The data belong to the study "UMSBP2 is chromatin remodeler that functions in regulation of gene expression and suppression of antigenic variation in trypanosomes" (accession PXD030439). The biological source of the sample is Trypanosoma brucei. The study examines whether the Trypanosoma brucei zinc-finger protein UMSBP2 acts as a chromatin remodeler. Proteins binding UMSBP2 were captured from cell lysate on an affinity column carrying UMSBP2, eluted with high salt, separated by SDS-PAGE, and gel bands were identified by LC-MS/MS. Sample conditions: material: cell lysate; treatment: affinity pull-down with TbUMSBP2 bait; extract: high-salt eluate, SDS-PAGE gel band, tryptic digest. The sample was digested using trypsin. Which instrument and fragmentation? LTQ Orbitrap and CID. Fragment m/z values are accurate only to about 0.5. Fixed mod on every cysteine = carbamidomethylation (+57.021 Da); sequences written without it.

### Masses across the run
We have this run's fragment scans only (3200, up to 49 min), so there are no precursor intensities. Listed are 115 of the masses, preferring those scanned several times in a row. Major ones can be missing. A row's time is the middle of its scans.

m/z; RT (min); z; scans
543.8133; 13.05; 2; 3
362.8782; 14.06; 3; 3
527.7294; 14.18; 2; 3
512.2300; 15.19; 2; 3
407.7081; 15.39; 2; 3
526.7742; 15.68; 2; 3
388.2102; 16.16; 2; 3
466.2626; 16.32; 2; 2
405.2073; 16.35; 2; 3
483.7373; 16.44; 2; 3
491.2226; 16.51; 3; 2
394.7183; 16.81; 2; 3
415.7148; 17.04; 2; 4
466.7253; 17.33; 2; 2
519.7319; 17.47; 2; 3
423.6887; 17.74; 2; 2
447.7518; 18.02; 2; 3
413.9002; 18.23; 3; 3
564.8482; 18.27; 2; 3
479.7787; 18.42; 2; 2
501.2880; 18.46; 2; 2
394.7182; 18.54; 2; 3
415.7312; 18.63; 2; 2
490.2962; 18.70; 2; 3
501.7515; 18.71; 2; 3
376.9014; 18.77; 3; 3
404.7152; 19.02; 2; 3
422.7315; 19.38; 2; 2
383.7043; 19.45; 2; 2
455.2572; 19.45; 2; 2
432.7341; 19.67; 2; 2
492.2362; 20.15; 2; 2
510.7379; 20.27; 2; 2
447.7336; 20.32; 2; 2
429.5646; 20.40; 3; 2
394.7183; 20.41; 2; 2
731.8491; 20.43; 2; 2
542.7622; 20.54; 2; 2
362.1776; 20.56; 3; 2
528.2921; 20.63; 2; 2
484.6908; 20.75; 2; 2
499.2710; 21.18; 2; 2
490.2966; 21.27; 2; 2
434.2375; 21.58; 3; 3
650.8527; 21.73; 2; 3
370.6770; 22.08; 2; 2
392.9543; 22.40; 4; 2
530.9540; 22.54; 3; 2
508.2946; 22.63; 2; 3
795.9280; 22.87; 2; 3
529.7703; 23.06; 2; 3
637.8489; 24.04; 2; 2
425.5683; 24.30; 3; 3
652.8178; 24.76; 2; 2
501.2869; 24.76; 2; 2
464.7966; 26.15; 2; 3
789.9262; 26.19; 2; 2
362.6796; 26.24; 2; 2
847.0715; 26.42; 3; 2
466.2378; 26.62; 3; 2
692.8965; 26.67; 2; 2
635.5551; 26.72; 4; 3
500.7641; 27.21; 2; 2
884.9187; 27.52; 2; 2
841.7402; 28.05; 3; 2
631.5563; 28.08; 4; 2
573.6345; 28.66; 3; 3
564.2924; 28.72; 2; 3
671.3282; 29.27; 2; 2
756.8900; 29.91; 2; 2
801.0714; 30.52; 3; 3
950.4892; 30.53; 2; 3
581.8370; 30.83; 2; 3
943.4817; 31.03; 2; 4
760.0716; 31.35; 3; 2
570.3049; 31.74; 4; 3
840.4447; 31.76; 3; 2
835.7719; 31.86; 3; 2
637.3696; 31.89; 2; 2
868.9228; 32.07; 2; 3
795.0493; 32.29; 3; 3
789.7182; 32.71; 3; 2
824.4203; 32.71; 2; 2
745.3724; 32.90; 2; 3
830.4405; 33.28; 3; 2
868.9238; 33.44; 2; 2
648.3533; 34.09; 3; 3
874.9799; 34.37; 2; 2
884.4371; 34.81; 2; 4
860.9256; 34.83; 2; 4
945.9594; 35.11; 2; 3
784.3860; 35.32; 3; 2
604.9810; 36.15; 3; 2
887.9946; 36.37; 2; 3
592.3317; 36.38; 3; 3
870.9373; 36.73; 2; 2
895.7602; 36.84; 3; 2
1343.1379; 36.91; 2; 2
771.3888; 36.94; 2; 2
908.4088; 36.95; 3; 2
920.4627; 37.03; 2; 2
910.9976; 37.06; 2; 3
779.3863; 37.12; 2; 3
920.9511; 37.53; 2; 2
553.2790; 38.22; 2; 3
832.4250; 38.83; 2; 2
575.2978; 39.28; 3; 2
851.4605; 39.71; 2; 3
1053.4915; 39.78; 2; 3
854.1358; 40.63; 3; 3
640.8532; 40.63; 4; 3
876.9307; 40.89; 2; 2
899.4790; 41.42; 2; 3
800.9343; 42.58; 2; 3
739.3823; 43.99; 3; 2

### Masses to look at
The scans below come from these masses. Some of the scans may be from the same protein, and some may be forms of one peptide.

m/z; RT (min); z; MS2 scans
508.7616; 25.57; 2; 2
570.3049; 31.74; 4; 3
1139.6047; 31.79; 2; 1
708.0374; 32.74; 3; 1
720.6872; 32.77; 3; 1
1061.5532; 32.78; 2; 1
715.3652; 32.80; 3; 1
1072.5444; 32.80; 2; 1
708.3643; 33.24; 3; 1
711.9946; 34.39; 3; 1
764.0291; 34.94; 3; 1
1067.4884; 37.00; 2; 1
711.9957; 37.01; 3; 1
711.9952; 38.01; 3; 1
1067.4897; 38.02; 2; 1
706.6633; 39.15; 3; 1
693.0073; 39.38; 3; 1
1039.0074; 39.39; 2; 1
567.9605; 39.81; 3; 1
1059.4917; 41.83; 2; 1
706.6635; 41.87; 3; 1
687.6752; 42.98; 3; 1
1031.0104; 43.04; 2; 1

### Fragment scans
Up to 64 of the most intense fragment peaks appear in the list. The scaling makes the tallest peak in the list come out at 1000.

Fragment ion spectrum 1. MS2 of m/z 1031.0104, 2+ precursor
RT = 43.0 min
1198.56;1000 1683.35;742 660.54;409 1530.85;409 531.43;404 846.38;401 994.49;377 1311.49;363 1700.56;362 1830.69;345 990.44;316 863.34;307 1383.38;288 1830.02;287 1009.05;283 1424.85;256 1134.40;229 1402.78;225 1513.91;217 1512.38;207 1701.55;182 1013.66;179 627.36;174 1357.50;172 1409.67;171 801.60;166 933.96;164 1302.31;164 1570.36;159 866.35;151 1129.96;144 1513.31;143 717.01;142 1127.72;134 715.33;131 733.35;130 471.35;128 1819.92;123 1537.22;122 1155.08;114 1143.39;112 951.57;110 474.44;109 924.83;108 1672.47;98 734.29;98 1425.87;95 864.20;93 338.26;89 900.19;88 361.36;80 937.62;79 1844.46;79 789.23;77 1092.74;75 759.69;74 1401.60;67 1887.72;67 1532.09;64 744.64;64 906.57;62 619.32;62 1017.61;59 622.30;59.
Proposed sequence: QIMTYLLYEM(ox)VEGLEGR (confidence 0.99)
Fragment annotation:
1198.56;1000[y10] 1683.35;742[none] 660.54;409[y6] 1530.85;409[b12] 531.43;404[y5] 846.38;401[b7-NH3] 994.49;377[none] 1311.49;363[y11] 1700.56;362[none] 1830.69;345[none] 990.44;316[none] 863.34;307[b7] 1383.38;288[none] 1830.02;287[b15] 1009.05;283[none] 1424.85;256[y12] 1134.40;229[none] 1402.78;225[none] 1513.91;217[b12-NH3] 1512.38;207[none] 1701.55;182[none] 1013.66;179[none] 627.36;174[none] 1357.50;172[none] 1409.67;171[none] 801.60;166[none] 933.96;164[none] 1302.31;164[none] 1570.36;159[none] 866.35;151[none] 1129.96;144[none] 1513.31;143[none] 717.01;142[none] 1127.72;134[a9] 715.33;131[none] 733.35;130[b6-NH3] 471.35;128[none] 1819.92;123[y15] 1537.22;122[none] 1155.08;114[none] 1143.39;112[none] 951.57;110[none] 474.44;109[y4 or b4] 924.83;108[none] 1672.47;98[none] 734.29;98[none] 1425.87;95[y12 13C] 864.20;93[b7 13C] 338.26;89[none] 900.19;88[none] 361.36;80[y3] 937.62;79[none] 1844.46;79[none] 789.23;77[none] 1092.74;75[none] 759.69;74[y7] 1401.60;67[b11] 1887.72;67[none] 1532.09;64[none] 744.64;64[none] 906.57;62[y8] 619.32;62[b5-H2O] 1017.61;59[y9-H2O] 622.30;59[none].

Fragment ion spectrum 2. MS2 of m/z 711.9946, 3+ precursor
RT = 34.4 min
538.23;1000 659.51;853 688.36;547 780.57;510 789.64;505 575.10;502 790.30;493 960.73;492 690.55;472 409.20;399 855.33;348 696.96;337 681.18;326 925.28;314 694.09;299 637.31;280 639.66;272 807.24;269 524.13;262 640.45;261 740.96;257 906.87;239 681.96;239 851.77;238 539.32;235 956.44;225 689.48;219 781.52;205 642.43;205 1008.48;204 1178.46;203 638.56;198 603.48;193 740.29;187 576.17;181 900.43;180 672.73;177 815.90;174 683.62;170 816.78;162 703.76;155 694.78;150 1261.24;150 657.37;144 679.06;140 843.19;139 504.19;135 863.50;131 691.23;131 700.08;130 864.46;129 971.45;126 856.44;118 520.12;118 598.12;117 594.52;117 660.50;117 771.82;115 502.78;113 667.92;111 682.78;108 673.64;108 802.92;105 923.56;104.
Proposed sequence: DVAM(ox)AALTNQFTMSVESM(ox)R (confidence 0.99)
Fragment annotation:
538.23;1000[y4] 659.51;853[none] 688.36;547[b7] 780.57;510[y13++] 789.64;505[none] 575.10;502[none] 790.30;493[none] 960.73;492[y17++] 690.55;472[none] 409.20;399[y3] 855.33;348[y7] 696.96;337[b13-H2O++] 681.18;326[none] 925.28;314[y16++] 694.09;299[none] 637.31;280[y5] 639.66;272[none] 807.24;269[none] 524.13;262[none] 640.45;261[none] 740.96;257[none] 906.87;239[b17++] 681.96;239[none] 851.77;238[none] 539.32;235[y4 13C] 956.44;225[y8] 689.48;219[b7 13C] 781.52;205[none] 642.43;205[none] 1008.48;204[none] 1178.46;203[none] 638.56;198[none] 603.48;193[none] 740.29;187[none] 576.17;181[none] 900.43;180[none] 672.73;177[none] 815.90;174[y14++] 683.62;170[none] 816.78;162[none] 703.76;155[none] 694.78;150[none] 1261.24;150[none] 657.37;144[none] 679.06;140[none] 843.19;139[none] 504.19;135[b5] 863.50;131[b16++] 691.23;131[none] 700.08;130[none] 864.46;129[none] 971.45;126[b18-H2O++] 856.44;118[y7 13C] 520.12;118[none] 598.12;117[none] 594.52;117[none] 660.50;117[none] 771.82;115[none] 502.78;113[none] 667.92;111[none] 682.78;108[none] 673.64;108[none] 802.92;105[none] 923.56;104[none].

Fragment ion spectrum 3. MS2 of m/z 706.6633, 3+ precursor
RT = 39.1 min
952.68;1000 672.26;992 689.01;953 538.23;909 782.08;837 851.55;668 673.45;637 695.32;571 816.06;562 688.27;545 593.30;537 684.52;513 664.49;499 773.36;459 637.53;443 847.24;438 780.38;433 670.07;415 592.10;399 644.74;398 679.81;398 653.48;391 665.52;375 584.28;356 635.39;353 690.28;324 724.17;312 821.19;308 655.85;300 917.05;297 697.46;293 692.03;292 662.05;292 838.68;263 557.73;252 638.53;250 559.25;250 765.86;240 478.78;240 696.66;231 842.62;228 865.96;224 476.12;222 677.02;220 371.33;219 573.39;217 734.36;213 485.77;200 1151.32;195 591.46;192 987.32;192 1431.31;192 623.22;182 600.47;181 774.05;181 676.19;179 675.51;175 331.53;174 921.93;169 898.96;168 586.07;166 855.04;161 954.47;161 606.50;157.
Against scan 2, this peptide measures about 15.99 Da lighter. The peaks in common include scan 2's y4, y5, y13++ and y14++. Shifted by that mass, divided by the ion's charge: that scan's b7 to 672.26, b17++ to 898.96, y16++ to 917.05, y17++ to 952.68.
Proposed sequence: DVAMAALTNQFTMSVESM(ox)R (confidence 0.98)
Fragment annotation:
952.68;1000[y17++] 672.26;992[b7] 689.01;953[b13-H2O++] 538.23;909[y4] 782.08;837[b15-H2O++] 851.55;668[y15++] 673.45;637[none] 695.32;571[none] 816.06;562[y14++] 688.27;545[none] 593.30;537[none] 684.52;513[none] 664.49;499[none] 773.36;459[b8] 637.53;443[y5] 847.24;438[none] 780.38;433[y13++] 670.07;415[none] 592.10;399[none] 644.74;398[none] 679.81;398[none] 653.48;391[none] 665.52;375[none] 584.28;356[none] 635.39;353[none] 690.28;324[none] 724.17;312[y6 or y12++] 821.19;308[none] 655.85;300[none] 917.05;297[y16++] 697.46;293[none] 692.03;292[none] 662.05;292[none] 838.68;263[none] 557.73;252[none] 638.53;250[none] 559.25;250[b6] 765.86;240[none] 478.78;240[y8++] 696.66;231[none] 842.62;228[y15-H2O++] 865.96;224[none] 476.12;222[none] 677.02;220[none] 371.33;219[none] 573.39;217[none] 734.36;213[none] 485.77;200[none] 1151.32;195[none] 591.46;192[none] 987.32;192[none] 1431.31;192[none] 623.22;182[b12-H2O++] 600.47;181[none] 774.05;181[none] 676.19;179[none] 675.51;175[none] 331.53;174[none] 921.93;169[none] 898.96;168[b17++] 586.07;166[none] 855.04;161[none] 954.47;161[none] 606.50;157[none].

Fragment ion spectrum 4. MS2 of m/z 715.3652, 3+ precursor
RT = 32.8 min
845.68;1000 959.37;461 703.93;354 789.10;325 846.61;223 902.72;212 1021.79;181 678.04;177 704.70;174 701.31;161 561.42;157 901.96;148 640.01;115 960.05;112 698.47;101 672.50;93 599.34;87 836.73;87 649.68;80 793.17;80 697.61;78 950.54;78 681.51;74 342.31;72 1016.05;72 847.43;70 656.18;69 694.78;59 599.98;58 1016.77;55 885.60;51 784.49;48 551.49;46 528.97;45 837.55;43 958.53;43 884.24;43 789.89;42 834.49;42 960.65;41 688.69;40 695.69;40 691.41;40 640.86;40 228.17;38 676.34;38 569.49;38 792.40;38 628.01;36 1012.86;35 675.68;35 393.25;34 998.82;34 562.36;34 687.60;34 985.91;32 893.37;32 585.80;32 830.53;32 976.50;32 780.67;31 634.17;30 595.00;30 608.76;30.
Proposed sequence: none found

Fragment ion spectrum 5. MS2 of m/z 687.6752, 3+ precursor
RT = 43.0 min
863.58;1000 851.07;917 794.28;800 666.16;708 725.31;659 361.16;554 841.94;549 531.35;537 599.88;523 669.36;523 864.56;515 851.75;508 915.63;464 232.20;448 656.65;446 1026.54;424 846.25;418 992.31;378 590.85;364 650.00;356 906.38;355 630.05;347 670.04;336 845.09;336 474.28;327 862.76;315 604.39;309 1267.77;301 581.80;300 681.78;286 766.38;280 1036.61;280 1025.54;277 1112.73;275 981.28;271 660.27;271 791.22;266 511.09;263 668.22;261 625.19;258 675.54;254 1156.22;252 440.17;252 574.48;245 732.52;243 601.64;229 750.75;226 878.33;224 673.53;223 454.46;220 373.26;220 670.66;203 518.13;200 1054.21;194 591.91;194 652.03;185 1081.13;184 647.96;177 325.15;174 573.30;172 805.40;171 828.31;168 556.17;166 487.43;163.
The same neutral mass as scan 1, in a different charge state and at about the same time. Recurring here: scan 1's b7, y3, y5, y6 and y8.
Proposed sequence: QIMTYLLYEM(ox)VEGLEGR (confidence 0.99)
Fragment annotation:
863.58;1000[b7] 851.07;917[b14++] 794.28;800[y13++ or b13++] 666.16;708[none] 725.31;659[none] 361.16;554[y3] 841.94;549[b14-H2O++] 531.35;537[y5] 599.88;523[y10++] 669.36;523[none] 864.56;515[b7 13C] 851.75;508[none] 915.63;464[b15++] 232.20;448[y2] 656.65;446[y11++] 1026.54;424[b8] 846.25;418[none] 992.31;378[none] 590.85;364[none] 650.00;356[none] 906.38;355[y8] 630.05;347[none] 670.04;336[none] 845.09;336[y14++] 474.28;327[y4 or b4] 862.76;315[none] 604.39;309[none] 1267.77;301[none] 581.80;300[none] 681.78;286[parent-H2O+++] 766.38;280[none] 1036.61;280[none] 1025.54;277[none] 1112.73;275[none] 981.28;271[none] 660.27;271[y6] 791.22;266[none] 511.09;263[none] 668.22;261[none] 625.19;258[none] 675.54;254[none] 1156.22;252[none] 440.17;252[none] 574.48;245[none] 732.52;243[none] 601.64;229[none] 750.75;226[none] 878.33;224[none] 673.53;223[none] 454.46;220[none] 373.26;220[b3] 670.66;203[none] 518.13;200[y9++] 1054.21;194[none] 591.91;194[none] 652.03;185[b10++] 1081.13;184[none] 647.96;177[none] 325.15;174[none] 573.30;172[none] 805.40;171[none] 828.31;168[none] 556.17;166[none] 487.43;163[none].

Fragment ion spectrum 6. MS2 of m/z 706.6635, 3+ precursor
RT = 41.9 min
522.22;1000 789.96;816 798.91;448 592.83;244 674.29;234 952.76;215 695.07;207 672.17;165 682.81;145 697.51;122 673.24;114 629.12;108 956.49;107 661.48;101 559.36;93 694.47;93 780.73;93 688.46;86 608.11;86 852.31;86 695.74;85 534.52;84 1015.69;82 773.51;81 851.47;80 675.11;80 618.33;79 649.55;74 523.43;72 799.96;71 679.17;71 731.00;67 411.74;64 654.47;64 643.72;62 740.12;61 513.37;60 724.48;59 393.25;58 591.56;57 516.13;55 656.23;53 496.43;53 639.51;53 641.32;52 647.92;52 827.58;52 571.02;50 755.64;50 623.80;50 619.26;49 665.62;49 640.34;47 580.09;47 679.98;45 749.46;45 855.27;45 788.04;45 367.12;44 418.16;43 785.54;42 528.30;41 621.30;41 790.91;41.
The same precursor as scan 3, but 3 min later. A modification may sit on another residue here, which would move the fragments between the two sites. The peaks in common include that scan's b6, b8, y13++, y15++ and y17++.
Proposed sequence: DVAMAALTNQFTM(ox)SVESMR (confidence 0.98)
Fragment annotation:
522.22;1000[y4] 789.96;816[b15-H2O++] 798.91;448[b15++] 592.83;244[none] 674.29;234[none] 952.76;215[y17++] 695.07;207[none] 672.17;165[none] 682.81;145[none] 697.51;122[none] 673.24;114[none] 629.12;108[none] 956.49;107[y8] 661.48;101[none] 559.36;93[b6] 694.47;93[none] 780.73;93[y13++] 688.46;86[none] 608.11;86[none] 852.31;86[none] 695.74;85[none] 534.52;84[none] 1015.69;82[b10] 773.51;81[b8] 851.47;80[y15++] 675.11;80[none] 618.33;79[none] 649.55;74[none] 523.43;72[none] 799.96;71[none] 679.17;71[none] 731.00;67[none] 411.74;64[none] 654.47;64[none] 643.72;62[none] 740.12;61[none] 513.37;60[none] 724.48;59[none] 393.25;58[y3] 591.56;57[none] 516.13;55[none] 656.23;53[none] 496.43;53[none] 639.51;53[none] 641.32;52[none] 647.92;52[none] 827.58;52[none] 571.02;50[none] 755.64;50[none] 623.80;50[none] 619.26;49[none] 665.62;49[none] 640.34;47[none] 580.09;47[none] 679.98;45[none] 749.46;45[none] 855.27;45[none] 788.04;45[none] 367.12;44[none] 418.16;43[none] 785.54;42[none] 528.30;41[none] 621.30;41[y5] 790.91;41[none].

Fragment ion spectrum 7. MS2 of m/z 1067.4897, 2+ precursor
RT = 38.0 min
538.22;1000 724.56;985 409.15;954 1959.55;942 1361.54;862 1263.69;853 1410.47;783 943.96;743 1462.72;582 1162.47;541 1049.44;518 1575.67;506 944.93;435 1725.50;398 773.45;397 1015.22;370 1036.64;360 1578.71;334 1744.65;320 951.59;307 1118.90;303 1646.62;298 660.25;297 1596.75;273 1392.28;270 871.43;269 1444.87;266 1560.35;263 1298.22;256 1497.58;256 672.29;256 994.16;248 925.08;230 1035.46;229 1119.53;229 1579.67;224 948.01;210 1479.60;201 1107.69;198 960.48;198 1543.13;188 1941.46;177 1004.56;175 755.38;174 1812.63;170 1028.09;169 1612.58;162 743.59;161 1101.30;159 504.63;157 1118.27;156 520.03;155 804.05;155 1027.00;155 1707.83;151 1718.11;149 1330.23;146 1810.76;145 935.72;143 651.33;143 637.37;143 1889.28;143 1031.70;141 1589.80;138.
Same neutral mass as scan 2, in a different charge state, but 4 min later. A modification may sit on another residue here, which would move the fragments between the two sites. Recurring here: that scan's y3, y4, y5, y16++ and y17++.
Proposed sequence: DVAMAALTNQFTM(ox)SVESM(ox)R (confidence 0.99)
Fragment annotation:
538.22;1000[y4] 724.56;985[y6] 409.15;954[y3] 1959.55;942[none] 1361.54;862[y11] 1263.69;853[b12] 1410.47;783[b13] 943.96;743[none] 1462.72;582[y12] 1162.47;541[b11] 1049.44;518[none] 1575.67;506[y13] 944.93;435[none] 1725.50;398[b16] 773.45;397[b8] 1015.22;370[b10] 1036.64;360[none] 1578.71;334[b15-H2O] 1744.65;320[none] 951.59;307[none] 1118.90;303[none] 1646.62;298[y14] 660.25;297[none] 1596.75;273[b15] 1392.28;270[none] 871.43;269[y7] 1444.87;266[none] 1560.35;263[none] 1298.22;256[none] 1497.58;256[b14] 672.29;256[b7] 994.16;248[none] 925.08;230[y16++] 1035.46;229[none] 1119.53;229[y9] 1579.67;224[none] 948.01;210[none] 1479.60;201[b14-H2O] 1107.69;198[none] 960.48;198[y17++] 1543.13;188[none] 1941.46;177[none] 1004.56;175[none] 755.38;174[b8-H2O] 1812.63;170[b17] 1028.09;169[none] 1612.58;162[none] 743.59;161[none] 1101.30;159[none] 504.63;157[none] 1118.27;156[none] 520.03;155[y4-H2O] 804.05;155[none] 1027.00;155[none] 1707.83;151[b16-H2O] 1718.11;149[none] 1330.23;146[none] 1810.76;145[none] 935.72;143[none] 651.33;143[none] 637.37;143[y5] 1889.28;143[none] 1031.70;141[none] 1589.80;138[none].

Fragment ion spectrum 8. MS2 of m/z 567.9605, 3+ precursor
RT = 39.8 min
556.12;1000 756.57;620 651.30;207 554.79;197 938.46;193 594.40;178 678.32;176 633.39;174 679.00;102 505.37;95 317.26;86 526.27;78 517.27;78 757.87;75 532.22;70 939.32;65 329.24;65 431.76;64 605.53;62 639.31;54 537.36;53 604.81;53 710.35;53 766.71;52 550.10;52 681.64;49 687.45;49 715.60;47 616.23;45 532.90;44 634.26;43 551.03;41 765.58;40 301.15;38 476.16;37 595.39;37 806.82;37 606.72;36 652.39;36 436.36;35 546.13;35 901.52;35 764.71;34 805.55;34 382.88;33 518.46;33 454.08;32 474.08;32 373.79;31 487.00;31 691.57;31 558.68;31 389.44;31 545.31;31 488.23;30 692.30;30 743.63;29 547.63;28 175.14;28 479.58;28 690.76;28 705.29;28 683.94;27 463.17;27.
Proposed sequence: ATGVFYALDLGGTNFR (confidence 0.99)
Fragment annotation:
556.12;1000[none] 756.57;620[y14-H2O++] 651.30;207[y6] 554.79;197[b11++] 938.46;193[b9] 594.40;178[y5] 678.32;176[y12-H2O++] 633.39;174[y6-H2O] 679.00;102[none] 505.37;95[none] 317.26;86[none] 526.27;78[none] 517.27;78[none] 757.87;75[none] 532.22;70[none] 939.32;65[b9 13C] 329.24;65[b4] 431.76;64[none] 605.53;62[none] 639.31;54[b6] 537.36;53[y4] 604.81;53[none] 710.35;53[b7] 766.71;52[none] 550.10;52[none] 681.64;49[none] 687.45;49[y12++] 715.60;47[none] 616.23;45[none] 532.90;44[none] 634.26;43[none] 551.03;41[none] 765.58;40[none] 301.15;38[none] 476.16;37[b5] 595.39;37[y5 13C] 806.82;37[none] 606.72;36[none] 652.39;36[y6 13C] 436.36;35[none] 546.13;35[none] 901.52;35[none] 764.71;34[none] 805.55;34[none] 382.88;33[none] 518.46;33[none] 454.08;32[none] 474.08;32[none] 373.79;31[none] 487.00;31[none] 691.57;31[none] 558.68;31[none] 389.44;31[none] 545.31;31[none] 488.23;30[none] 692.30;30[b7-H2O] 743.63;29[none] 547.63;28[none] 175.14;28[y1] 479.58;28[none] 690.76;28[none] 705.29;28[none] 683.94;27[none] 463.17;27[none].

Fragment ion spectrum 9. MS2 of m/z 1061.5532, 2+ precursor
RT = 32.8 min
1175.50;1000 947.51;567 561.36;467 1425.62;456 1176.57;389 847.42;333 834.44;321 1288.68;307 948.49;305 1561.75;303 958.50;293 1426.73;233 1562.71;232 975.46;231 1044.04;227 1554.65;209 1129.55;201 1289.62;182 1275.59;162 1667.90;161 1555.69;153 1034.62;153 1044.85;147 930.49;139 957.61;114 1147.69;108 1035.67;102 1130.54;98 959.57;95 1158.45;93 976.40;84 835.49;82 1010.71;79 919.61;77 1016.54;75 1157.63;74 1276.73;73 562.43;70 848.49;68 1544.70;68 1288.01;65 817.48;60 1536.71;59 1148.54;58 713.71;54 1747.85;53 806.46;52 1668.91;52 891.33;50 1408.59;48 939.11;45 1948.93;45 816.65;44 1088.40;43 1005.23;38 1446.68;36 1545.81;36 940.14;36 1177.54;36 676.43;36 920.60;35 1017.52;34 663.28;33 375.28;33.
Proposed sequence: LNNILEHISIQGNDGETVR (confidence 0.99)
Fragment annotation:
1175.50;1000[y11] 947.51;567[b8] 561.36;467[y5] 1425.62;456[y13] 1176.57;389[y11 13C] 847.42;333[y8] 834.44;321[b7] 1288.68;307[y12] 948.49;305[b8 13C] 1561.75;303[b14] 958.50;293[y9-NH3] 1426.73;233[y13 13C] 1562.71;232[b14 13C] 975.46;231[y9] 1044.04;227[none] 1554.65;209[y14] 1129.55;201[b10-H2O] 1289.62;182[y12 13C] 1275.59;162[b11] 1667.90;161[y15] 1555.69;153[y14 13C] 1034.62;153[b9] 1044.85;147[none] 930.49;139[b8-NH3] 957.61;114[none] 1147.69;108[b10] 1035.67;102[b9 13C] 1130.54;98[b10-H2O 13C] 959.57;95[y9-NH3 13C] 1158.45;93[y11-NH3] 976.40;84[y9 13C] 835.49;82[b7 13C] 1010.71;79[none] 919.61;77[a8] 1016.54;75[b9-H2O] 1157.63;74[y11-H2O] 1276.73;73[b11 13C] 562.43;70[y5 13C] 848.49;68[y8 13C] 1544.70;68[b14-NH3] 1288.01;65[none] 817.48;60[b7-NH3] 1536.71;59[y14-H2O] 1148.54;58[b10 13C] 713.71;54[none] 1747.85;53[b16] 806.46;52[a7] 1668.91;52[y15 13C] 891.33;50[none] 1408.59;48[y13-NH3] 939.11;45[y17-H2O++] 1948.93;45[none] 816.65;44[none] 1088.40;43[y10] 1005.23;38[y18++] 1446.68;36[b13] 1545.81;36[b14-NH3 13C] 940.14;36[none] 1177.54;36[none] 676.43;36[y6] 920.60;35[none] 1017.52;34[none] 663.28;33[none] 375.28;33[y3].

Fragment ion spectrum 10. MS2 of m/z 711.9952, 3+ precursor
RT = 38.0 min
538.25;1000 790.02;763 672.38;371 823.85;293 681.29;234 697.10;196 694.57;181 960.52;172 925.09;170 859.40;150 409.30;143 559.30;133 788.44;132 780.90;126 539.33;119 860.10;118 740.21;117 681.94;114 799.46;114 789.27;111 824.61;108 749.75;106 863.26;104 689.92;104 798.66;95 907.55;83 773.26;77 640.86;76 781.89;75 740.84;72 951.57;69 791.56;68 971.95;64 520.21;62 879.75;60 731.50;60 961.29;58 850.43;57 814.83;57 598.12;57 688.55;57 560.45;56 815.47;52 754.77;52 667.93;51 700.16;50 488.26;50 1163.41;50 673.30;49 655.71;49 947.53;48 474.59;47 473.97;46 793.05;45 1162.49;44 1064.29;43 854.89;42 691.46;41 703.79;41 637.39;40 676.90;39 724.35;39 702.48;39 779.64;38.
Same neutral mass as scan 7, in a different charge state and at about the same time. Shared peaks include scan 7's b7, b11, y3, y4, y5, y6, y16++ and y17++.
Proposed sequence: DVAMAALTNQFTM(ox)SVESM(ox)R (confidence 0.99)
Fragment annotation:
538.25;1000[y4] 790.02;763[b15-H2O++] 672.38;371[b7] 823.85;293[y14++] 681.29;234[y11++] 697.10;196[b13-H2O++] 694.57;181[none] 960.52;172[y17++] 925.09;170[y16++] 859.40;150[y15++] 409.30;143[y3] 559.30;133[b6] 788.44;132[y13++] 780.90;126[none] 539.33;119[y4 13C] 860.10;118[none] 740.21;117[none] 681.94;114[none] 799.46;114[none] 789.27;111[none] 824.61;108[none] 749.75;106[b14++] 863.26;104[b16++] 689.92;104[none] 798.66;95[none] 907.55;83[none] 773.26;77[none] 640.86;76[none] 781.89;75[none] 740.84;72[none] 951.57;69[none] 791.56;68[none] 971.95;64[none] 520.21;62[y4-H2O] 879.75;60[none] 731.50;60[none] 961.29;58[none] 850.43;57[none] 814.83;57[none] 598.12;57[none] 688.55;57[none] 560.45;56[none] 815.47;52[none] 754.77;52[none] 667.93;51[none] 700.16;50[none] 488.26;50[b5] 1163.41;50[none] 673.30;49[b7 13C] 655.71;49[none] 947.53;48[none] 474.59;47[none] 473.97;46[none] 793.05;45[none] 1162.49;44[b11] 1064.29;43[none] 854.89;42[none] 691.46;41[none] 703.79;41[none] 637.39;40[y5] 676.90;39[none] 724.35;39[y6] 702.48;39[none] 779.64;38[none].

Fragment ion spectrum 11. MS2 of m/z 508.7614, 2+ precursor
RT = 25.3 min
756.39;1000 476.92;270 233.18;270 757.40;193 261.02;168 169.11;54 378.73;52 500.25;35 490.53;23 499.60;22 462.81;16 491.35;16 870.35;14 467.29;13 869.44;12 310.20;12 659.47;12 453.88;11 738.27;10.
Proposed sequence: M(ox)LPSYVYK (confidence 0.99)
Fragment annotation:
756.39;1000[y6] 476.92;270[none] 233.18;270[a2] 757.40;193[y6 13C] 261.02;168[b2] 169.11;54[none] 378.73;52[y6++] 500.25;35[none] 490.53;23[none] 499.60;22[parent-H2O++] 462.81;16[none] 491.35;16[none] 870.35;14[b7] 467.29;13[none] 869.44;12[none] 310.20;12[y2] 659.47;12[none] 453.88;11[none] 738.27;10[none].

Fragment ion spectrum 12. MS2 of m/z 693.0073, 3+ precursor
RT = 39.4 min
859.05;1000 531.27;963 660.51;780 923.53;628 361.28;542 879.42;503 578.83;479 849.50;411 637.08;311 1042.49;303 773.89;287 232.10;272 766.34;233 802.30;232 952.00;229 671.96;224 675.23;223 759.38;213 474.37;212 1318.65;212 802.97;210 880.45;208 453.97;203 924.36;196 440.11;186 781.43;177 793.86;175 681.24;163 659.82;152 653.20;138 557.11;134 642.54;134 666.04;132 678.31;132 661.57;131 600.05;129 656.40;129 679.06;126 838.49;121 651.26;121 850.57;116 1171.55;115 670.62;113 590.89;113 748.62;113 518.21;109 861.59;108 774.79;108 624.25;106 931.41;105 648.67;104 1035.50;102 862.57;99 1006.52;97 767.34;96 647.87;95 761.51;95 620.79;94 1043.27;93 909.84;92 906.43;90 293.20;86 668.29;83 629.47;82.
Relative to scan 1, the neutral mass is about 15.99 Da heavier. Shared peaks include that scan's y3, y5, y7 and y8. Shifted by that mass: scan 1's b7 to 879.42.
Proposed sequence: QIM(ox)TYLLYEM(ox)VEGLEGR (confidence 0.99)
Fragment annotation:
859.05;1000[b14++] 531.27;963[y5] 660.51;780[none] 923.53;628[b15++] 361.28;542[y3] 879.42;503[b7] 578.83;479[none] 849.50;411[none] 637.08;311[none] 1042.49;303[b8] 773.89;287[b12++] 232.10;272[y2] 766.34;233[b6] 802.30;232[b13++] 952.00;229[b16++] 671.96;224[none] 675.23;223[none] 759.38;213[y7] 474.37;212[y4] 1318.65;212[b10] 802.97;210[none] 880.45;208[b7 13C] 453.97;203[y8++] 924.36;196[none] 440.11;186[none] 781.43;177[none] 793.86;175[none] 681.24;163[none] 659.82;152[b10++] 653.20;138[b5] 557.11;134[none] 642.54;134[none] 666.04;132[none] 678.31;132[none] 661.57;131[none] 600.05;129[y10++] 656.40;129[y11++] 679.06;126[none] 838.49;121[none] 651.26;121[none] 850.57;116[none] 1171.55;115[b9] 670.62;113[none] 590.89;113[y10-H2O++] 748.62;113[none] 518.21;109[y9++] 861.59;108[none] 774.79;108[none] 624.25;106[none] 931.41;105[none] 648.67;104[none] 1035.50;102[y9] 862.57;99[none] 1006.52;97[none] 767.34;96[b6 13C] 647.87;95[none] 761.51;95[none] 620.79;94[none] 1043.27;93[none] 909.84;92[none] 906.43;90[y8] 293.20;86[none] 668.29;83[none] 629.47;82[none].

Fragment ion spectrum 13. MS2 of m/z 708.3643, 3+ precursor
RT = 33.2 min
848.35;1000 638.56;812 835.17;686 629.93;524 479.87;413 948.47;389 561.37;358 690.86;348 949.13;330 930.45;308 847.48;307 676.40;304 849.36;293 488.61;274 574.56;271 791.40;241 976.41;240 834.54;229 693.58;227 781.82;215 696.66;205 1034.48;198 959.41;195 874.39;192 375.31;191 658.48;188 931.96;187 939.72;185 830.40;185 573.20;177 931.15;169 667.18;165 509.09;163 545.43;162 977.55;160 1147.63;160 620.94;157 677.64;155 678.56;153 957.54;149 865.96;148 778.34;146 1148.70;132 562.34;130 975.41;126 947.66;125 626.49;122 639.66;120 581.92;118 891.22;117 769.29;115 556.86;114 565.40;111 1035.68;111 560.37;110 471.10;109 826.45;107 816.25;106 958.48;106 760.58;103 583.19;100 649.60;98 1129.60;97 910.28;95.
Compared with scan 9, the neutral mass is about 0.98 Da heavier. The peaks in common include that scan's b7, b8, b10, y3, y5 and y6.
Proposed sequence: LNNILEHISIQGN(deam)DGETVR (confidence 0.98)
Fragment annotation:
848.35;1000[y8] 638.56;812[b11++] 835.17;686[y15++] 629.93;524[none] 479.87;413[none] 948.47;389[y17++] 561.37;358[y5] 690.86;348[none] 949.13;330[none] 930.45;308[none] 847.48;307[none] 676.40;304[y6] 849.36;293[y8 13C] 488.61;274[none] 574.56;271[b10++] 791.40;241[y7] 976.41;240[y9] 834.54;229[b7] 693.58;227[none] 781.82;215[none] 696.66;205[none] 1034.48;198[none] 959.41;195[none] 874.39;192[none] 375.31;191[y3] 658.48;188[none] 931.96;187[none] 939.72;185[none] 830.40;185[y8-H2O] 573.20;177[none] 931.15;169[none] 667.18;165[b12++] 509.09;163[none] 545.43;162[y10++] 977.55;160[y9 13C] 1147.63;160[b10] 620.94;157[none] 677.64;155[none] 678.56;153[none] 957.54;149[none] 865.96;148[none] 778.34;146[y14++] 1148.70;132[b10 13C] 562.34;130[y5 13C] 975.41;126[none] 947.66;125[b8] 626.49;122[none] 639.66;120[none] 581.92;118[none] 891.22;117[none] 769.29;115[none] 556.86;114[none] 565.40;111[b10-H2O++] 1035.68;111[none] 560.37;110[none] 471.10;109[none] 826.45;107[none] 816.25;106[none] 958.48;106[none] 760.58;103[none] 583.19;100[none] 649.60;98[none] 1129.60;97[none] 910.28;95[none].

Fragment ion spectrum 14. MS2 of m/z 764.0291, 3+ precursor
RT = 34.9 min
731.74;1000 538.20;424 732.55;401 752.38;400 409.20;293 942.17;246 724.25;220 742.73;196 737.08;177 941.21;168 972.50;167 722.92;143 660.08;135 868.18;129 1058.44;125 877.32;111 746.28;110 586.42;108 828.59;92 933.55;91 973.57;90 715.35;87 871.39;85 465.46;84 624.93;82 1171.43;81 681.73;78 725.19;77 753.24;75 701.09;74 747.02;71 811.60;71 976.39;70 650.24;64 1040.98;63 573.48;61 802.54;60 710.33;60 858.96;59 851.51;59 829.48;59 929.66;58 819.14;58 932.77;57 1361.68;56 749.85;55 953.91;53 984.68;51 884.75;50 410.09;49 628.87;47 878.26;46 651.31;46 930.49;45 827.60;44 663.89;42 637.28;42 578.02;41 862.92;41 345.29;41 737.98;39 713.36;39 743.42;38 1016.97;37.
Against scan 7, the neutral mass is about 156.10 Da heavier. Recurring here: scan 7's y3, y4, y5, y6, y7 and y11. Shifted by that mass: that scan's b7 to 828.59 (b8 here).
Proposed sequence: RDVAMAALTNQFTM(ox)SVESM(ox)R (confidence 0.99)
Fragment annotation:
731.74;1000[y12++] 538.20;424[y4] 732.55;401[none] 752.38;400[none] 409.20;293[y3] 942.17;246[none] 724.25;220[y6] 742.73;196[none] 737.08;177[none] 941.21;168[b17++] 972.50;167[y8] 722.92;143[y12-H2O++] 660.08;135[b12++] 868.18;129[b16-H2O++] 1058.44;125[b19++ or y19-H2O++] 877.32;111[b16++] 746.28;110[none] 586.42;108[b11++] 828.59;92[b8] 933.55;91[none] 973.57;90[y8 13C] 715.35;87[b7] 871.39;85[y7] 465.46;84[b9++] 624.93;82[none] 1171.43;81[none] 681.73;78[none] 725.19;77[y6 13C] 753.24;75[none] 701.09;74[none] 747.02;71[none] 811.60;71[none] 976.39;70[none] 650.24;64[none] 1040.98;63[none] 573.48;61[none] 802.54;60[none] 710.33;60[b13++] 858.96;59[none] 851.51;59[none] 829.48;59[b8 13C] 929.66;58[none] 819.14;58[none] 932.77;57[none] 1361.68;56[y11] 749.85;55[none] 953.91;53[none] 984.68;51[none] 884.75;50[none] 410.09;49[y3 13C] 628.87;47[none] 878.26;46[none] 651.31;46[none] 930.49;45[none] 827.60;44[b15++] 663.89;42[none] 637.28;42[y5] 578.02;41[none] 862.92;41[none] 345.29;41[none] 737.98;39[none] 713.36;39[none] 743.42;38[none] 1016.97;37[none].

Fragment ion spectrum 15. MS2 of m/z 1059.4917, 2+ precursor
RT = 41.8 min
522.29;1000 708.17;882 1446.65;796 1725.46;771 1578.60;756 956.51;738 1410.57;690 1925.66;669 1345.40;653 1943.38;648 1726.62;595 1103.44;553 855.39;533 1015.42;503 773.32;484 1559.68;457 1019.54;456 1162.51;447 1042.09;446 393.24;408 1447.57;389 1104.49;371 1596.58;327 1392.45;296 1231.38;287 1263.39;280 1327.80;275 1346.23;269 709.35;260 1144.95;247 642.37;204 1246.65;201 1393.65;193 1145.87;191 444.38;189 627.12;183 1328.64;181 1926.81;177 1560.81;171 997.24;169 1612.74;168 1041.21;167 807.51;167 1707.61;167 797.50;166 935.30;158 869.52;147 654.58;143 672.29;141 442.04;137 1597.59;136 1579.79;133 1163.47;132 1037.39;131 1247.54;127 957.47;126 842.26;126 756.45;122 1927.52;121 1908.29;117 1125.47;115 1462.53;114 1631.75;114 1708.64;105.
The same neutral mass as scan 6, in a different charge state and at about the same time. Shared peaks include scan 6's b8, b10, y3, y4 and y8.
Proposed sequence: DVAMAALTNQFTM(ox)SVESMR (confidence 0.99)
Fragment annotation:
522.29;1000[y4] 708.17;882[y6] 1446.65;796[y12] 1725.46;771[none] 1578.60;756[b15-H2O] 956.51;738[y8] 1410.57;690[b13] 1925.66;669[none] 1345.40;653[y11] 1943.38;648[none] 1726.62;595[none] 1103.44;553[y9] 855.39;533[y7] 1015.42;503[b10] 773.32;484[b8] 1559.68;457[y13] 1019.54;456[none] 1162.51;447[b11] 1042.09;446[none] 393.24;408[y3] 1447.57;389[y12 13C] 1104.49;371[y9 13C] 1596.58;327[b15] 1392.45;296[b13-H2O] 1231.38;287[y10] 1263.39;280[b12] 1327.80;275[none] 1346.23;269[y11 13C] 709.35;260[y6 13C] 1144.95;247[none] 642.37;204[none] 1246.65;201[b12-NH3] 1393.65;193[none] 1145.87;191[none] 444.38;189[none] 627.12;183[none] 1328.64;181[none] 1926.81;177[none] 1560.81;171[y13 13C] 997.24;169[none] 1612.74;168[y14-H2O] 1041.21;167[none] 807.51;167[none] 1707.61;167[b16-H2O] 797.50;166[none] 935.30;158[none] 869.52;147[none] 654.58;143[none] 672.29;141[b7] 442.04;137[none] 1597.59;136[b15 13C] 1579.79;133[b15-H2O 13C] 1163.47;132[b11 13C] 1037.39;131[none] 1247.54;127[b12-NH3 13C] 957.47;126[y8 13C] 842.26;126[none] 756.45;122[none] 1927.52;121[none] 1908.29;117[none] 1125.47;115[none] 1462.53;114[none] 1631.75;114[none] 1708.64;105[b16-H2O 13C].

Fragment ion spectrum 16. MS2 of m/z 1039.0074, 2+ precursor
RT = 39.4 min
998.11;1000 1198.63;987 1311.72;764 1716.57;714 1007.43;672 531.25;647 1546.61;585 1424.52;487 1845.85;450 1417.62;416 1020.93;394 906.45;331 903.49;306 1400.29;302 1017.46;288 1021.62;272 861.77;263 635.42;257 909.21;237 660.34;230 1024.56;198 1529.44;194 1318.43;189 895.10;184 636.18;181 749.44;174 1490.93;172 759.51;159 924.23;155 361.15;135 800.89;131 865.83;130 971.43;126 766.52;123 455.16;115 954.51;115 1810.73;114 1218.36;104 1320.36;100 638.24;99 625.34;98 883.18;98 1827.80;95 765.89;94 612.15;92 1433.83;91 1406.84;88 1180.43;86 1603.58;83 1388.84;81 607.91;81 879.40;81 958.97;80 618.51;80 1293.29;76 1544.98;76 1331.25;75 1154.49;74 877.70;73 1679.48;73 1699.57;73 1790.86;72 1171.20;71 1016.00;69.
Same neutral mass as scan 12, at another charge and at about the same time. Recurring here: that scan's b6, b7, b10, y5, y7 and y8.
Proposed sequence: QIM(ox)TYLLYEM(ox)VEGLEGR (confidence 0.99)
Fragment annotation:
998.11;1000[none] 1198.63;987[y10] 1311.72;764[y11] 1716.57;714[b14] 1007.43;672[none] 531.25;647[y5] 1546.61;585[b12] 1424.52;487[y12] 1845.85;450[b15] 1417.62;416[b11] 1020.93;394[none] 906.45;331[y8] 903.49;306[none] 1400.29;302[none] 1017.46;288[y9-H2O] 1021.62;272[none] 861.77;263[none] 635.42;257[b5-H2O] 909.21;237[none] 660.34;230[y6] 1024.56;198[b8-H2O] 1529.44;194[none] 1318.43;189[b10] 895.10;184[none] 636.18;181[none] 749.44;174[b6-NH3] 1490.93;172[none] 759.51;159[y7] 924.23;155[none] 361.15;135[y3 or a3] 800.89;131[none] 865.83;130[none] 971.43;126[none] 766.52;123[b6] 455.16;115[none] 954.51;115[none] 1810.73;114[none] 1218.36;104[none] 1320.36;100[none] 638.24;99[none] 625.34;98[a5] 883.18;98[none] 1827.80;95[b15-H2O] 765.89;94[none] 612.15;92[none] 1433.83;91[none] 1406.84;88[none] 1180.43;86[y10-H2O] 1603.58;83[b13] 1388.84;81[none] 607.91;81[none] 879.40;81[b7] 958.97;80[none] 618.51;80[none] 1293.29;76[none] 1544.98;76[none] 1331.25;75[none] 1154.49;74[b9-NH3] 877.70;73[none] 1679.48;73[none] 1699.57;73[b14-NH3] 1790.86;72[none] 1171.20;71[none] 1016.00;69[none].

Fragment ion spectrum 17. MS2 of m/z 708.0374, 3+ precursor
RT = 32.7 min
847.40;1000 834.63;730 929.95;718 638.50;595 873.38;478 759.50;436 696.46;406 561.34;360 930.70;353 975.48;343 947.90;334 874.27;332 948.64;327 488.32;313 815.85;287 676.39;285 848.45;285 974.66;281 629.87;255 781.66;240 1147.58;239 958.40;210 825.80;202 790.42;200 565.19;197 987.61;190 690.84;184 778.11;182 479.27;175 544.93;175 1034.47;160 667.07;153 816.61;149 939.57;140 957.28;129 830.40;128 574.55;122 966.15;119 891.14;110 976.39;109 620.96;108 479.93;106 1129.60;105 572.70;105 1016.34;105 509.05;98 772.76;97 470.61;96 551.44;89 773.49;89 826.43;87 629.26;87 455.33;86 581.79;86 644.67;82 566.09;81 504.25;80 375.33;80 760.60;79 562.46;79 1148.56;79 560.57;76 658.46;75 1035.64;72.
The same neutral mass as scan 9, in a different charge state and at about the same time. The peaks in common include scan 9's y3, y5, y6, y8 and y9.
Proposed sequence: LNNILEHISIQGNDGETVR (confidence 0.99)
Fragment annotation:
847.40;1000[y8] 834.63;730[y15++] 929.95;718[none] 638.50;595[b11++] 873.38;478[none] 759.50;436[none] 696.46;406[none] 561.34;360[y5] 930.70;353[none] 975.48;343[y9] 947.90;334[y17++] 874.27;332[none] 948.64;327[none] 488.32;313[y9++] 815.85;287[none] 676.39;285[y6] 848.45;285[y8 13C] 974.66;281[b18++] 629.87;255[none] 781.66;240[b14++] 1147.58;239[none] 958.40;210[none] 825.80;202[none] 790.42;200[y7] 565.19;197[none] 987.61;190[none] 690.84;184[none] 778.11;182[y14++] 479.27;175[none] 544.93;175[y10++] 1034.47;160[none] 667.07;153[b12++] 816.61;149[none] 939.57;140[none] 957.28;129[none] 830.40;128[y8-NH3] 574.55;122[b10++] 966.15;119[none] 891.14;110[y16++] 976.39;109[y9 13C] 620.96;108[none] 479.93;106[none] 1129.60;105[none] 572.70;105[none] 1016.34;105[none] 509.05;98[none] 772.76;97[none] 470.61;96[none] 551.44;89[none] 773.49;89[none] 826.43;87[none] 629.26;87[none] 455.33;86[b4] 581.79;86[none] 644.67;82[none] 566.09;81[none] 504.25;80[y4] 375.33;80[y3] 760.60;79[none] 562.46;79[y5 13C] 1148.56;79[none] 560.57;76[none] 658.46;75[none] 1035.64;72[none].

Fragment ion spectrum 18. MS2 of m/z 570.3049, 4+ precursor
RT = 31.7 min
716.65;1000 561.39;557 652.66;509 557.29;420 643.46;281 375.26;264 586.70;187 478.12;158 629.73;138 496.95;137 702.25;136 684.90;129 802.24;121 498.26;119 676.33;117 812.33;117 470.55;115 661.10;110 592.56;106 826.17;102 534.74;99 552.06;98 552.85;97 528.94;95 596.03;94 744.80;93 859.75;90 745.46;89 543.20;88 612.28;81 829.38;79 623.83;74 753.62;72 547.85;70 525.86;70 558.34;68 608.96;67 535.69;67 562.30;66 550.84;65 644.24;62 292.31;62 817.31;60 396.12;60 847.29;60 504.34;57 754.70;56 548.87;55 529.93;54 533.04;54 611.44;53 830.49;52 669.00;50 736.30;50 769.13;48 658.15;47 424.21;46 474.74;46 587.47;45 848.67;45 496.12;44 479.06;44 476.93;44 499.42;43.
Relative to scan 9, the neutral mass is about 156.10 Da heavier. The peaks in common include scan 9's y3, y5, y6 and y8.
Proposed sequence: RLNNILEHISIQGNDGETVR (confidence 0.99)
Fragment annotation:
716.65;1000[b12++] 561.39;557[y5] 652.66;509[b11++] 557.29;420[none] 643.46;281[b11-H2O++] 375.26;264[y3] 586.70;187[none] 478.12;158[b12+++] 629.73;138[none] 496.95;137[none] 702.25;136[b19+++ or y19-H2O+++] 684.90;129[none] 802.24;121[b14++] 498.26;119[b4] 676.33;117[y6] 812.33;117[none] 470.55;115[none] 661.10;110[none] 592.56;106[b16+++] 826.17;102[none] 534.74;99[none] 552.06;98[none] 552.85;97[none] 528.94;95[none] 596.03;94[b10++] 744.80;93[b13++] 859.75;90[b15++] 745.46;89[none] 543.20;88[none] 612.28;81[none] 829.38;79[y8-H2O] 623.83;74[none] 753.62;72[none] 547.85;70[none] 525.86;70[none] 558.34;68[none] 608.96;67[none] 535.69;67[none] 562.30;66[y5 13C] 550.84;65[none] 644.24;62[none] 292.31;62[none] 817.31;60[none] 396.12;60[none] 847.29;60[y8] 504.34;57[y4] 754.70;56[none] 548.87;55[none] 529.93;54[none] 533.04;54[none] 611.44;53[b5] 830.49;52[y8-H2O 13C] 669.00;50[none] 736.30;50[none] 769.13;48[none] 658.15;47[none] 424.21;46[none] 474.74;46[none] 587.47;45[none] 848.67;45[none] 496.12;44[none] 479.06;44[none] 476.93;44[none] 499.42;43[b4 13C].

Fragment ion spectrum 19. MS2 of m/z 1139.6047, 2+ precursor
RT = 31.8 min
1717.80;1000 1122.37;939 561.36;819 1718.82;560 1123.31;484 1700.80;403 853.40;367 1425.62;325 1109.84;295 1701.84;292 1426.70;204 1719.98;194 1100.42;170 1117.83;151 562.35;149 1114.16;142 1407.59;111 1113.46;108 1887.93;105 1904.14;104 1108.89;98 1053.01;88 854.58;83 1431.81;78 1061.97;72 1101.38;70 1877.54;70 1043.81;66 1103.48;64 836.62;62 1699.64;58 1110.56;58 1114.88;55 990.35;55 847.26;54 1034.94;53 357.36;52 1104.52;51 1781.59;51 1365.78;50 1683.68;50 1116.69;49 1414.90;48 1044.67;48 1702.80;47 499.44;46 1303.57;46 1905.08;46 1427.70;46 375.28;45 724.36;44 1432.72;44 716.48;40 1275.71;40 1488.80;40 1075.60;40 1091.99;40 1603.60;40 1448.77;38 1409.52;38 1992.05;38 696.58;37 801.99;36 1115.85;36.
The same neutral mass as scan 18, at another charge and at about the same time. The peaks in common include scan 18's y3, y5 and y8.
Proposed sequence: RLNNILEHISIQGNDGETVR (confidence 0.99)
Fragment annotation:
1717.80;1000[b15] 1122.37;939[none] 561.36;819[y5] 1718.82;560[b15 13C] 1123.31;484[none] 1700.80;403[b15-NH3] 853.40;367[b7] 1425.62;325[y13] 1109.84;295[none] 1701.84;292[b15-NH3 13C] 1426.70;204[y13 13C] 1719.98;194[none] 1100.42;170[none] 1117.83;151[none] 562.35;149[y5 13C] 1114.16;142[none] 1407.59;111[y13-H2O] 1113.46;108[none] 1887.93;105[none] 1904.14;104[b17] 1108.89;98[none] 1053.01;88[none] 854.58;83[b7 13C] 1431.81;78[b12] 1061.97;72[none] 1101.38;70[none] 1877.54;70[none] 1043.81;66[none] 1103.48;64[b9] 836.62;62[b7-NH3] 1699.64;58[none] 1110.56;58[none] 1114.88;55[none] 990.35;55[b8] 847.26;54[y8] 1034.94;53[none] 357.36;52[none] 1104.52;51[b9 13C] 1781.59;51[none] 1365.78;50[none] 1683.68;50[none] 1116.69;49[none] 1414.90;48[b12-NH3] 1044.67;48[none] 1702.80;47[none] 499.44;46[none] 1303.57;46[b11] 1905.08;46[b17 13C] 1427.70;46[none] 375.28;45[y3] 724.36;44[b6] 1432.72;44[b12 13C] 716.48;40[none] 1275.71;40[a11] 1488.80;40[b13] 1075.60;40[a9] 1091.99;40[none] 1603.60;40[none] 1448.77;38[none] 1409.52;38[none] 1992.05;38[y18-NH3] 696.58;37[a6] 801.99;36[none] 1115.85;36[none].

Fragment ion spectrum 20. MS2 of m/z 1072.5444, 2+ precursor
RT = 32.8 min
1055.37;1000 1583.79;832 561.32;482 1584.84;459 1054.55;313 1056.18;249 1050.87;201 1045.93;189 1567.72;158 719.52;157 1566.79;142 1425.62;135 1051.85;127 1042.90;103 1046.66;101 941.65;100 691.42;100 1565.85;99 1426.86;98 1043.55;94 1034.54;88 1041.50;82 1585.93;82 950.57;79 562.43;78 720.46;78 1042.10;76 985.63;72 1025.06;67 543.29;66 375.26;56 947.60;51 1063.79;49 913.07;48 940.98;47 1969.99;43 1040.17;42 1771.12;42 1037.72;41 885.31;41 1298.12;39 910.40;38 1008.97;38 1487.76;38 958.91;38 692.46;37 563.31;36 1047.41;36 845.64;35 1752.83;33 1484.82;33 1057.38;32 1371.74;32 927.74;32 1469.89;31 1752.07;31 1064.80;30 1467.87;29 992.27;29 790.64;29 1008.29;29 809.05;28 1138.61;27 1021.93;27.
Against scan 9, this peptide measures about 21.98 Da heavier. The peaks in common include scan 9's y3, y5 and y13. Moved by the same mass: that scan's b14 to 1583.79.
Proposed sequence: LNNILEHISIQGNDGETVR, carrying a sodium ion in place of a proton (+21.982 Da) at an undetermined site (confidence 0.90)
Fragment annotation:
1055.37;1000[none] 1583.79;832[b14] 561.32;482[y5] 1584.84;459[b14 13C] 1054.55;313[none] 1056.18;249[none] 1050.87;201[none] 1045.93;189[none] 1567.72;158[b14-NH3 13C] 719.52;157[b6] 1566.79;142[b14-NH3] 1425.62;135[y13] 1051.85;127[none] 1042.90;103[none] 1046.66;101[none] 941.65;100[a8] 691.42;100[a6] 1565.85;99[b14-H2O] 1426.86;98[none] 1043.55;94[none] 1034.54;88[none] 1041.50;82[none] 1585.93;82[none] 950.57;79[none] 562.43;78[y5 13C] 720.46;78[b6 13C] 1042.10;76[none] 985.63;72[none] 1025.06;67[none] 543.29;66[y5-H2O] 375.26;56[y3] 947.60;51[none] 1063.79;49[parent-H2O++] 913.07;48[none] 940.98;47[none] 1969.99;43[b18] 1040.17;42[none] 1771.12;42[none] 1037.72;41[none] 885.31;41[none] 1298.12;39[none] 910.40;38[none] 1008.97;38[none] 1487.76;38[none] 958.91;38[y17++] 692.46;37[none] 563.31;36[none] 1047.41;36[none] 845.64;35[y15++] 1752.83;33[none] 1484.82;33[none] 1057.38;32[none] 1371.74;32[none] 927.74;32[none] 1469.89;31[none] 1752.07;31[none] 1064.80;30[none] 1467.87;29[none] 992.27;29[none] 790.64;29[none] 1008.29;29[none] 809.05;28[none] 1138.61;27[none] 1021.93;27[none].

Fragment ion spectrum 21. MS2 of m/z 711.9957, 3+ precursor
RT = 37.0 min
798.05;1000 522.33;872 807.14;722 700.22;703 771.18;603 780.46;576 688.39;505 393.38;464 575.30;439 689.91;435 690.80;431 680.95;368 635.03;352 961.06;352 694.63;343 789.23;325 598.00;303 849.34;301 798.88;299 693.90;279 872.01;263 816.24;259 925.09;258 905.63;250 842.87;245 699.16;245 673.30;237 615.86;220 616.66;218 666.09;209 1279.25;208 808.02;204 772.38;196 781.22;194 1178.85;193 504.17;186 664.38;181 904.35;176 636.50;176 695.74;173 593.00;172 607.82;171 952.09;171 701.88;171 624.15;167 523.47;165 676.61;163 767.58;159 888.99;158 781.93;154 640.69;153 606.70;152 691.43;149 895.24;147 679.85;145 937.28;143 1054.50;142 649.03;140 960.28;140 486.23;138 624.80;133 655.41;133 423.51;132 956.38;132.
The same precursor as scan 2, but 3 min later. A modification may sit on another residue here, which would move the fragments between the two sites. Shared peaks include scan 2's b5, b7, y8, y13++, y14++ and y16++.
Proposed sequence: DVAM(ox)AALTNQFTM(ox)SVESMR (confidence 0.99)
Fragment annotation:
798.05;1000[b15-H2O++] 522.33;872[y4] 807.14;722[b15++] 700.22;703[none] 771.18;603[none] 780.46;576[y13++] 688.39;505[b7] 393.38;464[y3] 575.30;439[b6] 689.91;435[none] 690.80;431[none] 680.95;368[none] 635.03;352[none] 961.06;352[none] 694.63;343[none] 789.23;325[none] 598.00;303[none] 849.34;301[none] 798.88;299[none] 693.90;279[none] 872.01;263[none] 816.24;259[y14++] 925.09;258[y16++] 905.63;250[none] 842.87;245[none] 699.16;245[none] 673.30;237[y11++] 615.86;220[none] 616.66;218[none] 666.09;209[none] 1279.25;208[none] 808.02;204[none] 772.38;196[none] 781.22;194[none] 1178.85;193[none] 504.17;186[b5] 664.38;181[none] 904.35;176[none] 636.50;176[none] 695.74;173[none] 593.00;172[none] 607.82;171[none] 952.09;171[none] 701.88;171[none] 624.15;167[none] 523.47;165[y4 13C] 676.61;163[none] 767.58;159[none] 888.99;158[none] 781.93;154[none] 640.69;153[b12++] 606.70;152[none] 691.43;149[none] 895.24;147[none] 679.85;145[none] 937.28;143[none] 1054.50;142[none] 649.03;140[none] 960.28;140[none] 486.23;138[b5-H2O] 624.80;133[none] 655.41;133[none] 423.51;132[none] 956.38;132[y8].

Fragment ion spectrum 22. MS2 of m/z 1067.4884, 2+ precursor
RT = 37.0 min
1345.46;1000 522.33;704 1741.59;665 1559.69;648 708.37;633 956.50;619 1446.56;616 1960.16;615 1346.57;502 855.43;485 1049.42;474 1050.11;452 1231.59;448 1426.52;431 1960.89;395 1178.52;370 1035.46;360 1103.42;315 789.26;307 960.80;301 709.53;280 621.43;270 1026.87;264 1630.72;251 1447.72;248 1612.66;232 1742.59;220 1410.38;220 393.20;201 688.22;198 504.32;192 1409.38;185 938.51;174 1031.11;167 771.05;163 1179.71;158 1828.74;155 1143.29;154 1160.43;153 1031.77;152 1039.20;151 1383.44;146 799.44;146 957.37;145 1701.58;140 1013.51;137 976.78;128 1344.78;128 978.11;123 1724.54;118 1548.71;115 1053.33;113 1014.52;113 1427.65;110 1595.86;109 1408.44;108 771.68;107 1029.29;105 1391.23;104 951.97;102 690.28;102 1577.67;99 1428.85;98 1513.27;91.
Same neutral mass as scan 2, at another charge, but 3 min later. A modification may sit on another residue here, which would move the fragments between the two sites. Recurring here: scan 2's b5, b7, y7, y8 and y17++.
Proposed sequence: DVAM(ox)AALTNQFTM(ox)SVESMR (confidence 0.99)
Fragment annotation:
1345.46;1000[y11] 522.33;704[y4] 1741.59;665[b16] 1559.69;648[y13] 708.37;633[y6] 956.50;619[y8] 1446.56;616[y12] 1960.16;615[none] 1346.57;502[y11 13C] 855.43;485[y7] 1049.42;474[none] 1050.11;452[none] 1231.59;448[y10] 1426.52;431[b13] 1960.89;395[none] 1178.52;370[b11] 1035.46;360[none] 1103.42;315[y9] 789.26;307[b8] 960.80;301[y17++] 709.53;280[y6 13C] 621.43;270[y5] 1026.87;264[none] 1630.72;251[y14] 1447.72;248[y12 13C] 1612.66;232[b15] 1742.59;220[b16 13C] 1410.38;220[none] 393.20;201[y3] 688.22;198[b7] 504.32;192[b5] 1409.38;185[none] 938.51;174[y8-H2O] 1031.11;167[none] 771.05;163[none] 1179.71;158[b11 13C] 1828.74;155[b17] 1143.29;154[none] 1160.43;153[b11-H2O] 1031.77;152[none] 1039.20;151[none] 1383.44;146[none] 799.44;146[none] 957.37;145[y8 13C] 1701.58;140[y15] 1013.51;137[b10-H2O] 976.78;128[none] 1344.78;128[none] 978.11;123[none] 1724.54;118[none] 1548.71;115[none] 1053.33;113[none] 1014.52;113[none] 1427.65;110[b13 13C] 1595.86;109[none] 1408.44;108[none] 771.68;107[none] 1029.29;105[none] 1391.23;104[none] 951.97;102[none] 690.28;102[y6-H2O] 1577.67;99[none] 1428.85;98[none] 1513.27;91[none].

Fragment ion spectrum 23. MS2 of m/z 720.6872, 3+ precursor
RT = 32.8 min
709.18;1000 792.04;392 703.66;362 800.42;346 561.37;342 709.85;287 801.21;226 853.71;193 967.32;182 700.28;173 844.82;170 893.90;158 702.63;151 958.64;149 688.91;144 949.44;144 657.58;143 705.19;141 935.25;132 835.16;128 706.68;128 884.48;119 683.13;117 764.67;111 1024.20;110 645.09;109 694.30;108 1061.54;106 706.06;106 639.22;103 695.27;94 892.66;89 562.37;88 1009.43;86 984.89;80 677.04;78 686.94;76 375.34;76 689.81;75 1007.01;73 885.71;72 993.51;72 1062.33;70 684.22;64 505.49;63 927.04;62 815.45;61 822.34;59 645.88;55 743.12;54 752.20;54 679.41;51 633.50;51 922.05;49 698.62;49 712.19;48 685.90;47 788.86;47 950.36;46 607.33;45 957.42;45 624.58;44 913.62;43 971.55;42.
Compared with scan 9, the neutral mass is about 37.95 Da heavier. Shared peaks include scan 9's y3 and y5. Moved by the same mass, divided by the ion's charge: scan 9's y18++ to 1024.20.
Proposed sequence: LNNILEHISIQGNDGETVR with a calcium ion in place of two protons (+37.947 Da) (unlocalised) (confidence 0.90)
Fragment annotation:
709.18;1000[none] 792.04;392[none] 703.66;362[none] 800.42;346[b14++] 561.37;342[y5] 709.85;287[none] 801.21;226[none] 853.71;193[y15++] 967.32;182[y17++ or b8-H2O] 700.28;173[none] 844.82;170[none] 893.90;158[b16++] 702.63;151[none] 958.64;149[none] 688.91;144[none] 949.44;144[none] 657.58;143[b11++] 705.19;141[none] 935.25;132[none] 835.16;128[none] 706.68;128[none] 884.48;119[b16-H2O++] 683.13;117[y18+++] 764.67;111[none] 1024.20;110[y18++] 645.09;109[y12++ or y17+++] 694.30;108[none] 1061.54;106[none] 706.06;106[none] 639.22;103[none] 695.27;94[none] 892.66;89[none] 562.37;88[y5 13C] 1009.43;86[none] 984.89;80[none] 677.04;78[none] 686.94;76[none] 375.34;76[y3] 689.81;75[none] 1007.01;73[none] 885.71;72[none] 993.51;72[b18++] 1062.33;70[none] 684.22;64[none] 505.49;63[none] 927.04;62[none] 815.45;61[none] 822.34;59[none] 645.88;55[none] 743.12;54[b13++] 752.20;54[none] 679.41;51[none] 633.50;51[none] 922.05;49[none] 698.62;49[none] 712.19;48[none] 685.90;47[b12++] 788.86;47[none] 950.36;46[none] 607.33;45[none] 957.42;45[none] 624.58;44[none] 913.62;43[none] 971.55;42[none].

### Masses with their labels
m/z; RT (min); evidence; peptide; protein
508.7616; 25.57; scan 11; M(ox)LPSYVYK; Phosphotransferase (Q38C41)
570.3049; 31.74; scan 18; RLNNILEHISIQGNDGETVR; Phosphotransferase (Q38C41)
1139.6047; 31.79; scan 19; RLNNILEHISIQGNDGETVR; Phosphotransferase (Q38C41)
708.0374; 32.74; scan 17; LNNILEHISIQGNDGETVR; Phosphotransferase (Q38C41)
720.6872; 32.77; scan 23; LNNILEHISIQGNDGETVR plus a calcium ion in place of two protons (+37.947 Da), site not determined; Phosphotransferase (Q38C41)
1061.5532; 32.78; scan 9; LNNILEHISIQGNDGETVR; Phosphotransferase (Q38C41)
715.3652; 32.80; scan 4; unlabelled; -
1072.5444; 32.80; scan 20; LNNILEHISIQGNDGETVR and a sodium ion in place of a proton (+21.982 Da), position not fixed by the fragments; Phosphotransferase (Q38C41)
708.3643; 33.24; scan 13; LNNILEHISIQGN(deam)DGETVR; Phosphotransferase (Q38C41)
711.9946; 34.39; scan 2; DVAM(ox)AALTNQFTMSVESM(ox)R; Phosphotransferase (Q38C41)
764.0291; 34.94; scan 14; RDVAMAALTNQFTM(ox)SVESM(ox)R; Phosphotransferase (Q38C41)
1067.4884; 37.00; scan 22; DVAM(ox)AALTNQFTM(ox)SVESMR; Phosphotransferase (Q38C41)
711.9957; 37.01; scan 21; DVAM(ox)AALTNQFTM(ox)SVESMR; Phosphotransferase (Q38C41)
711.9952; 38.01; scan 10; DVAMAALTNQFTM(ox)SVESM(ox)R; Phosphotransferase (Q38C41)
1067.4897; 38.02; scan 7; DVAMAALTNQFTM(ox)SVESM(ox)R; Phosphotransferase (Q38C41)
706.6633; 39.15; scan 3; DVAMAALTNQFTMSVESM(ox)R; Phosphotransferase (Q38C41)
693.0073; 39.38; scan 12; QIM(ox)TYLLYEM(ox)VEGLEGR; Phosphotransferase (Q38C41)
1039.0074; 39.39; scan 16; QIM(ox)TYLLYEM(ox)VEGLEGR; Phosphotransferase (Q38C41)
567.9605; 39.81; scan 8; ATGVFYALDLGGTNFR; Phosphotransferase (Q38C41)
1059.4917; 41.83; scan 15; DVAMAALTNQFTM(ox)SVESMR; Phosphotransferase (Q38C41)
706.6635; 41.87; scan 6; DVAMAALTNQFTM(ox)SVESMR; Phosphotransferase (Q38C41)
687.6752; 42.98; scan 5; QIMTYLLYEM(ox)VEGLEGR; Phosphotransferase (Q38C41)
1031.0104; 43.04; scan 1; QIMTYLLYEM(ox)VEGLEGR; Phosphotransferase (Q38C41)

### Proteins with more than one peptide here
- Scans 1, 2, 3, 5, 6, 7, 8, 9, 10, 11, 12, 13, 14, 15, 16, 17, 18, 19, 20, 21, 22 and 23: 7 peptides of Phosphotransferase (Tb10.70.5800, Q38C41). These scans cover residues 4-23, 27-63, 69-76 and 82-97 of its 471 residues.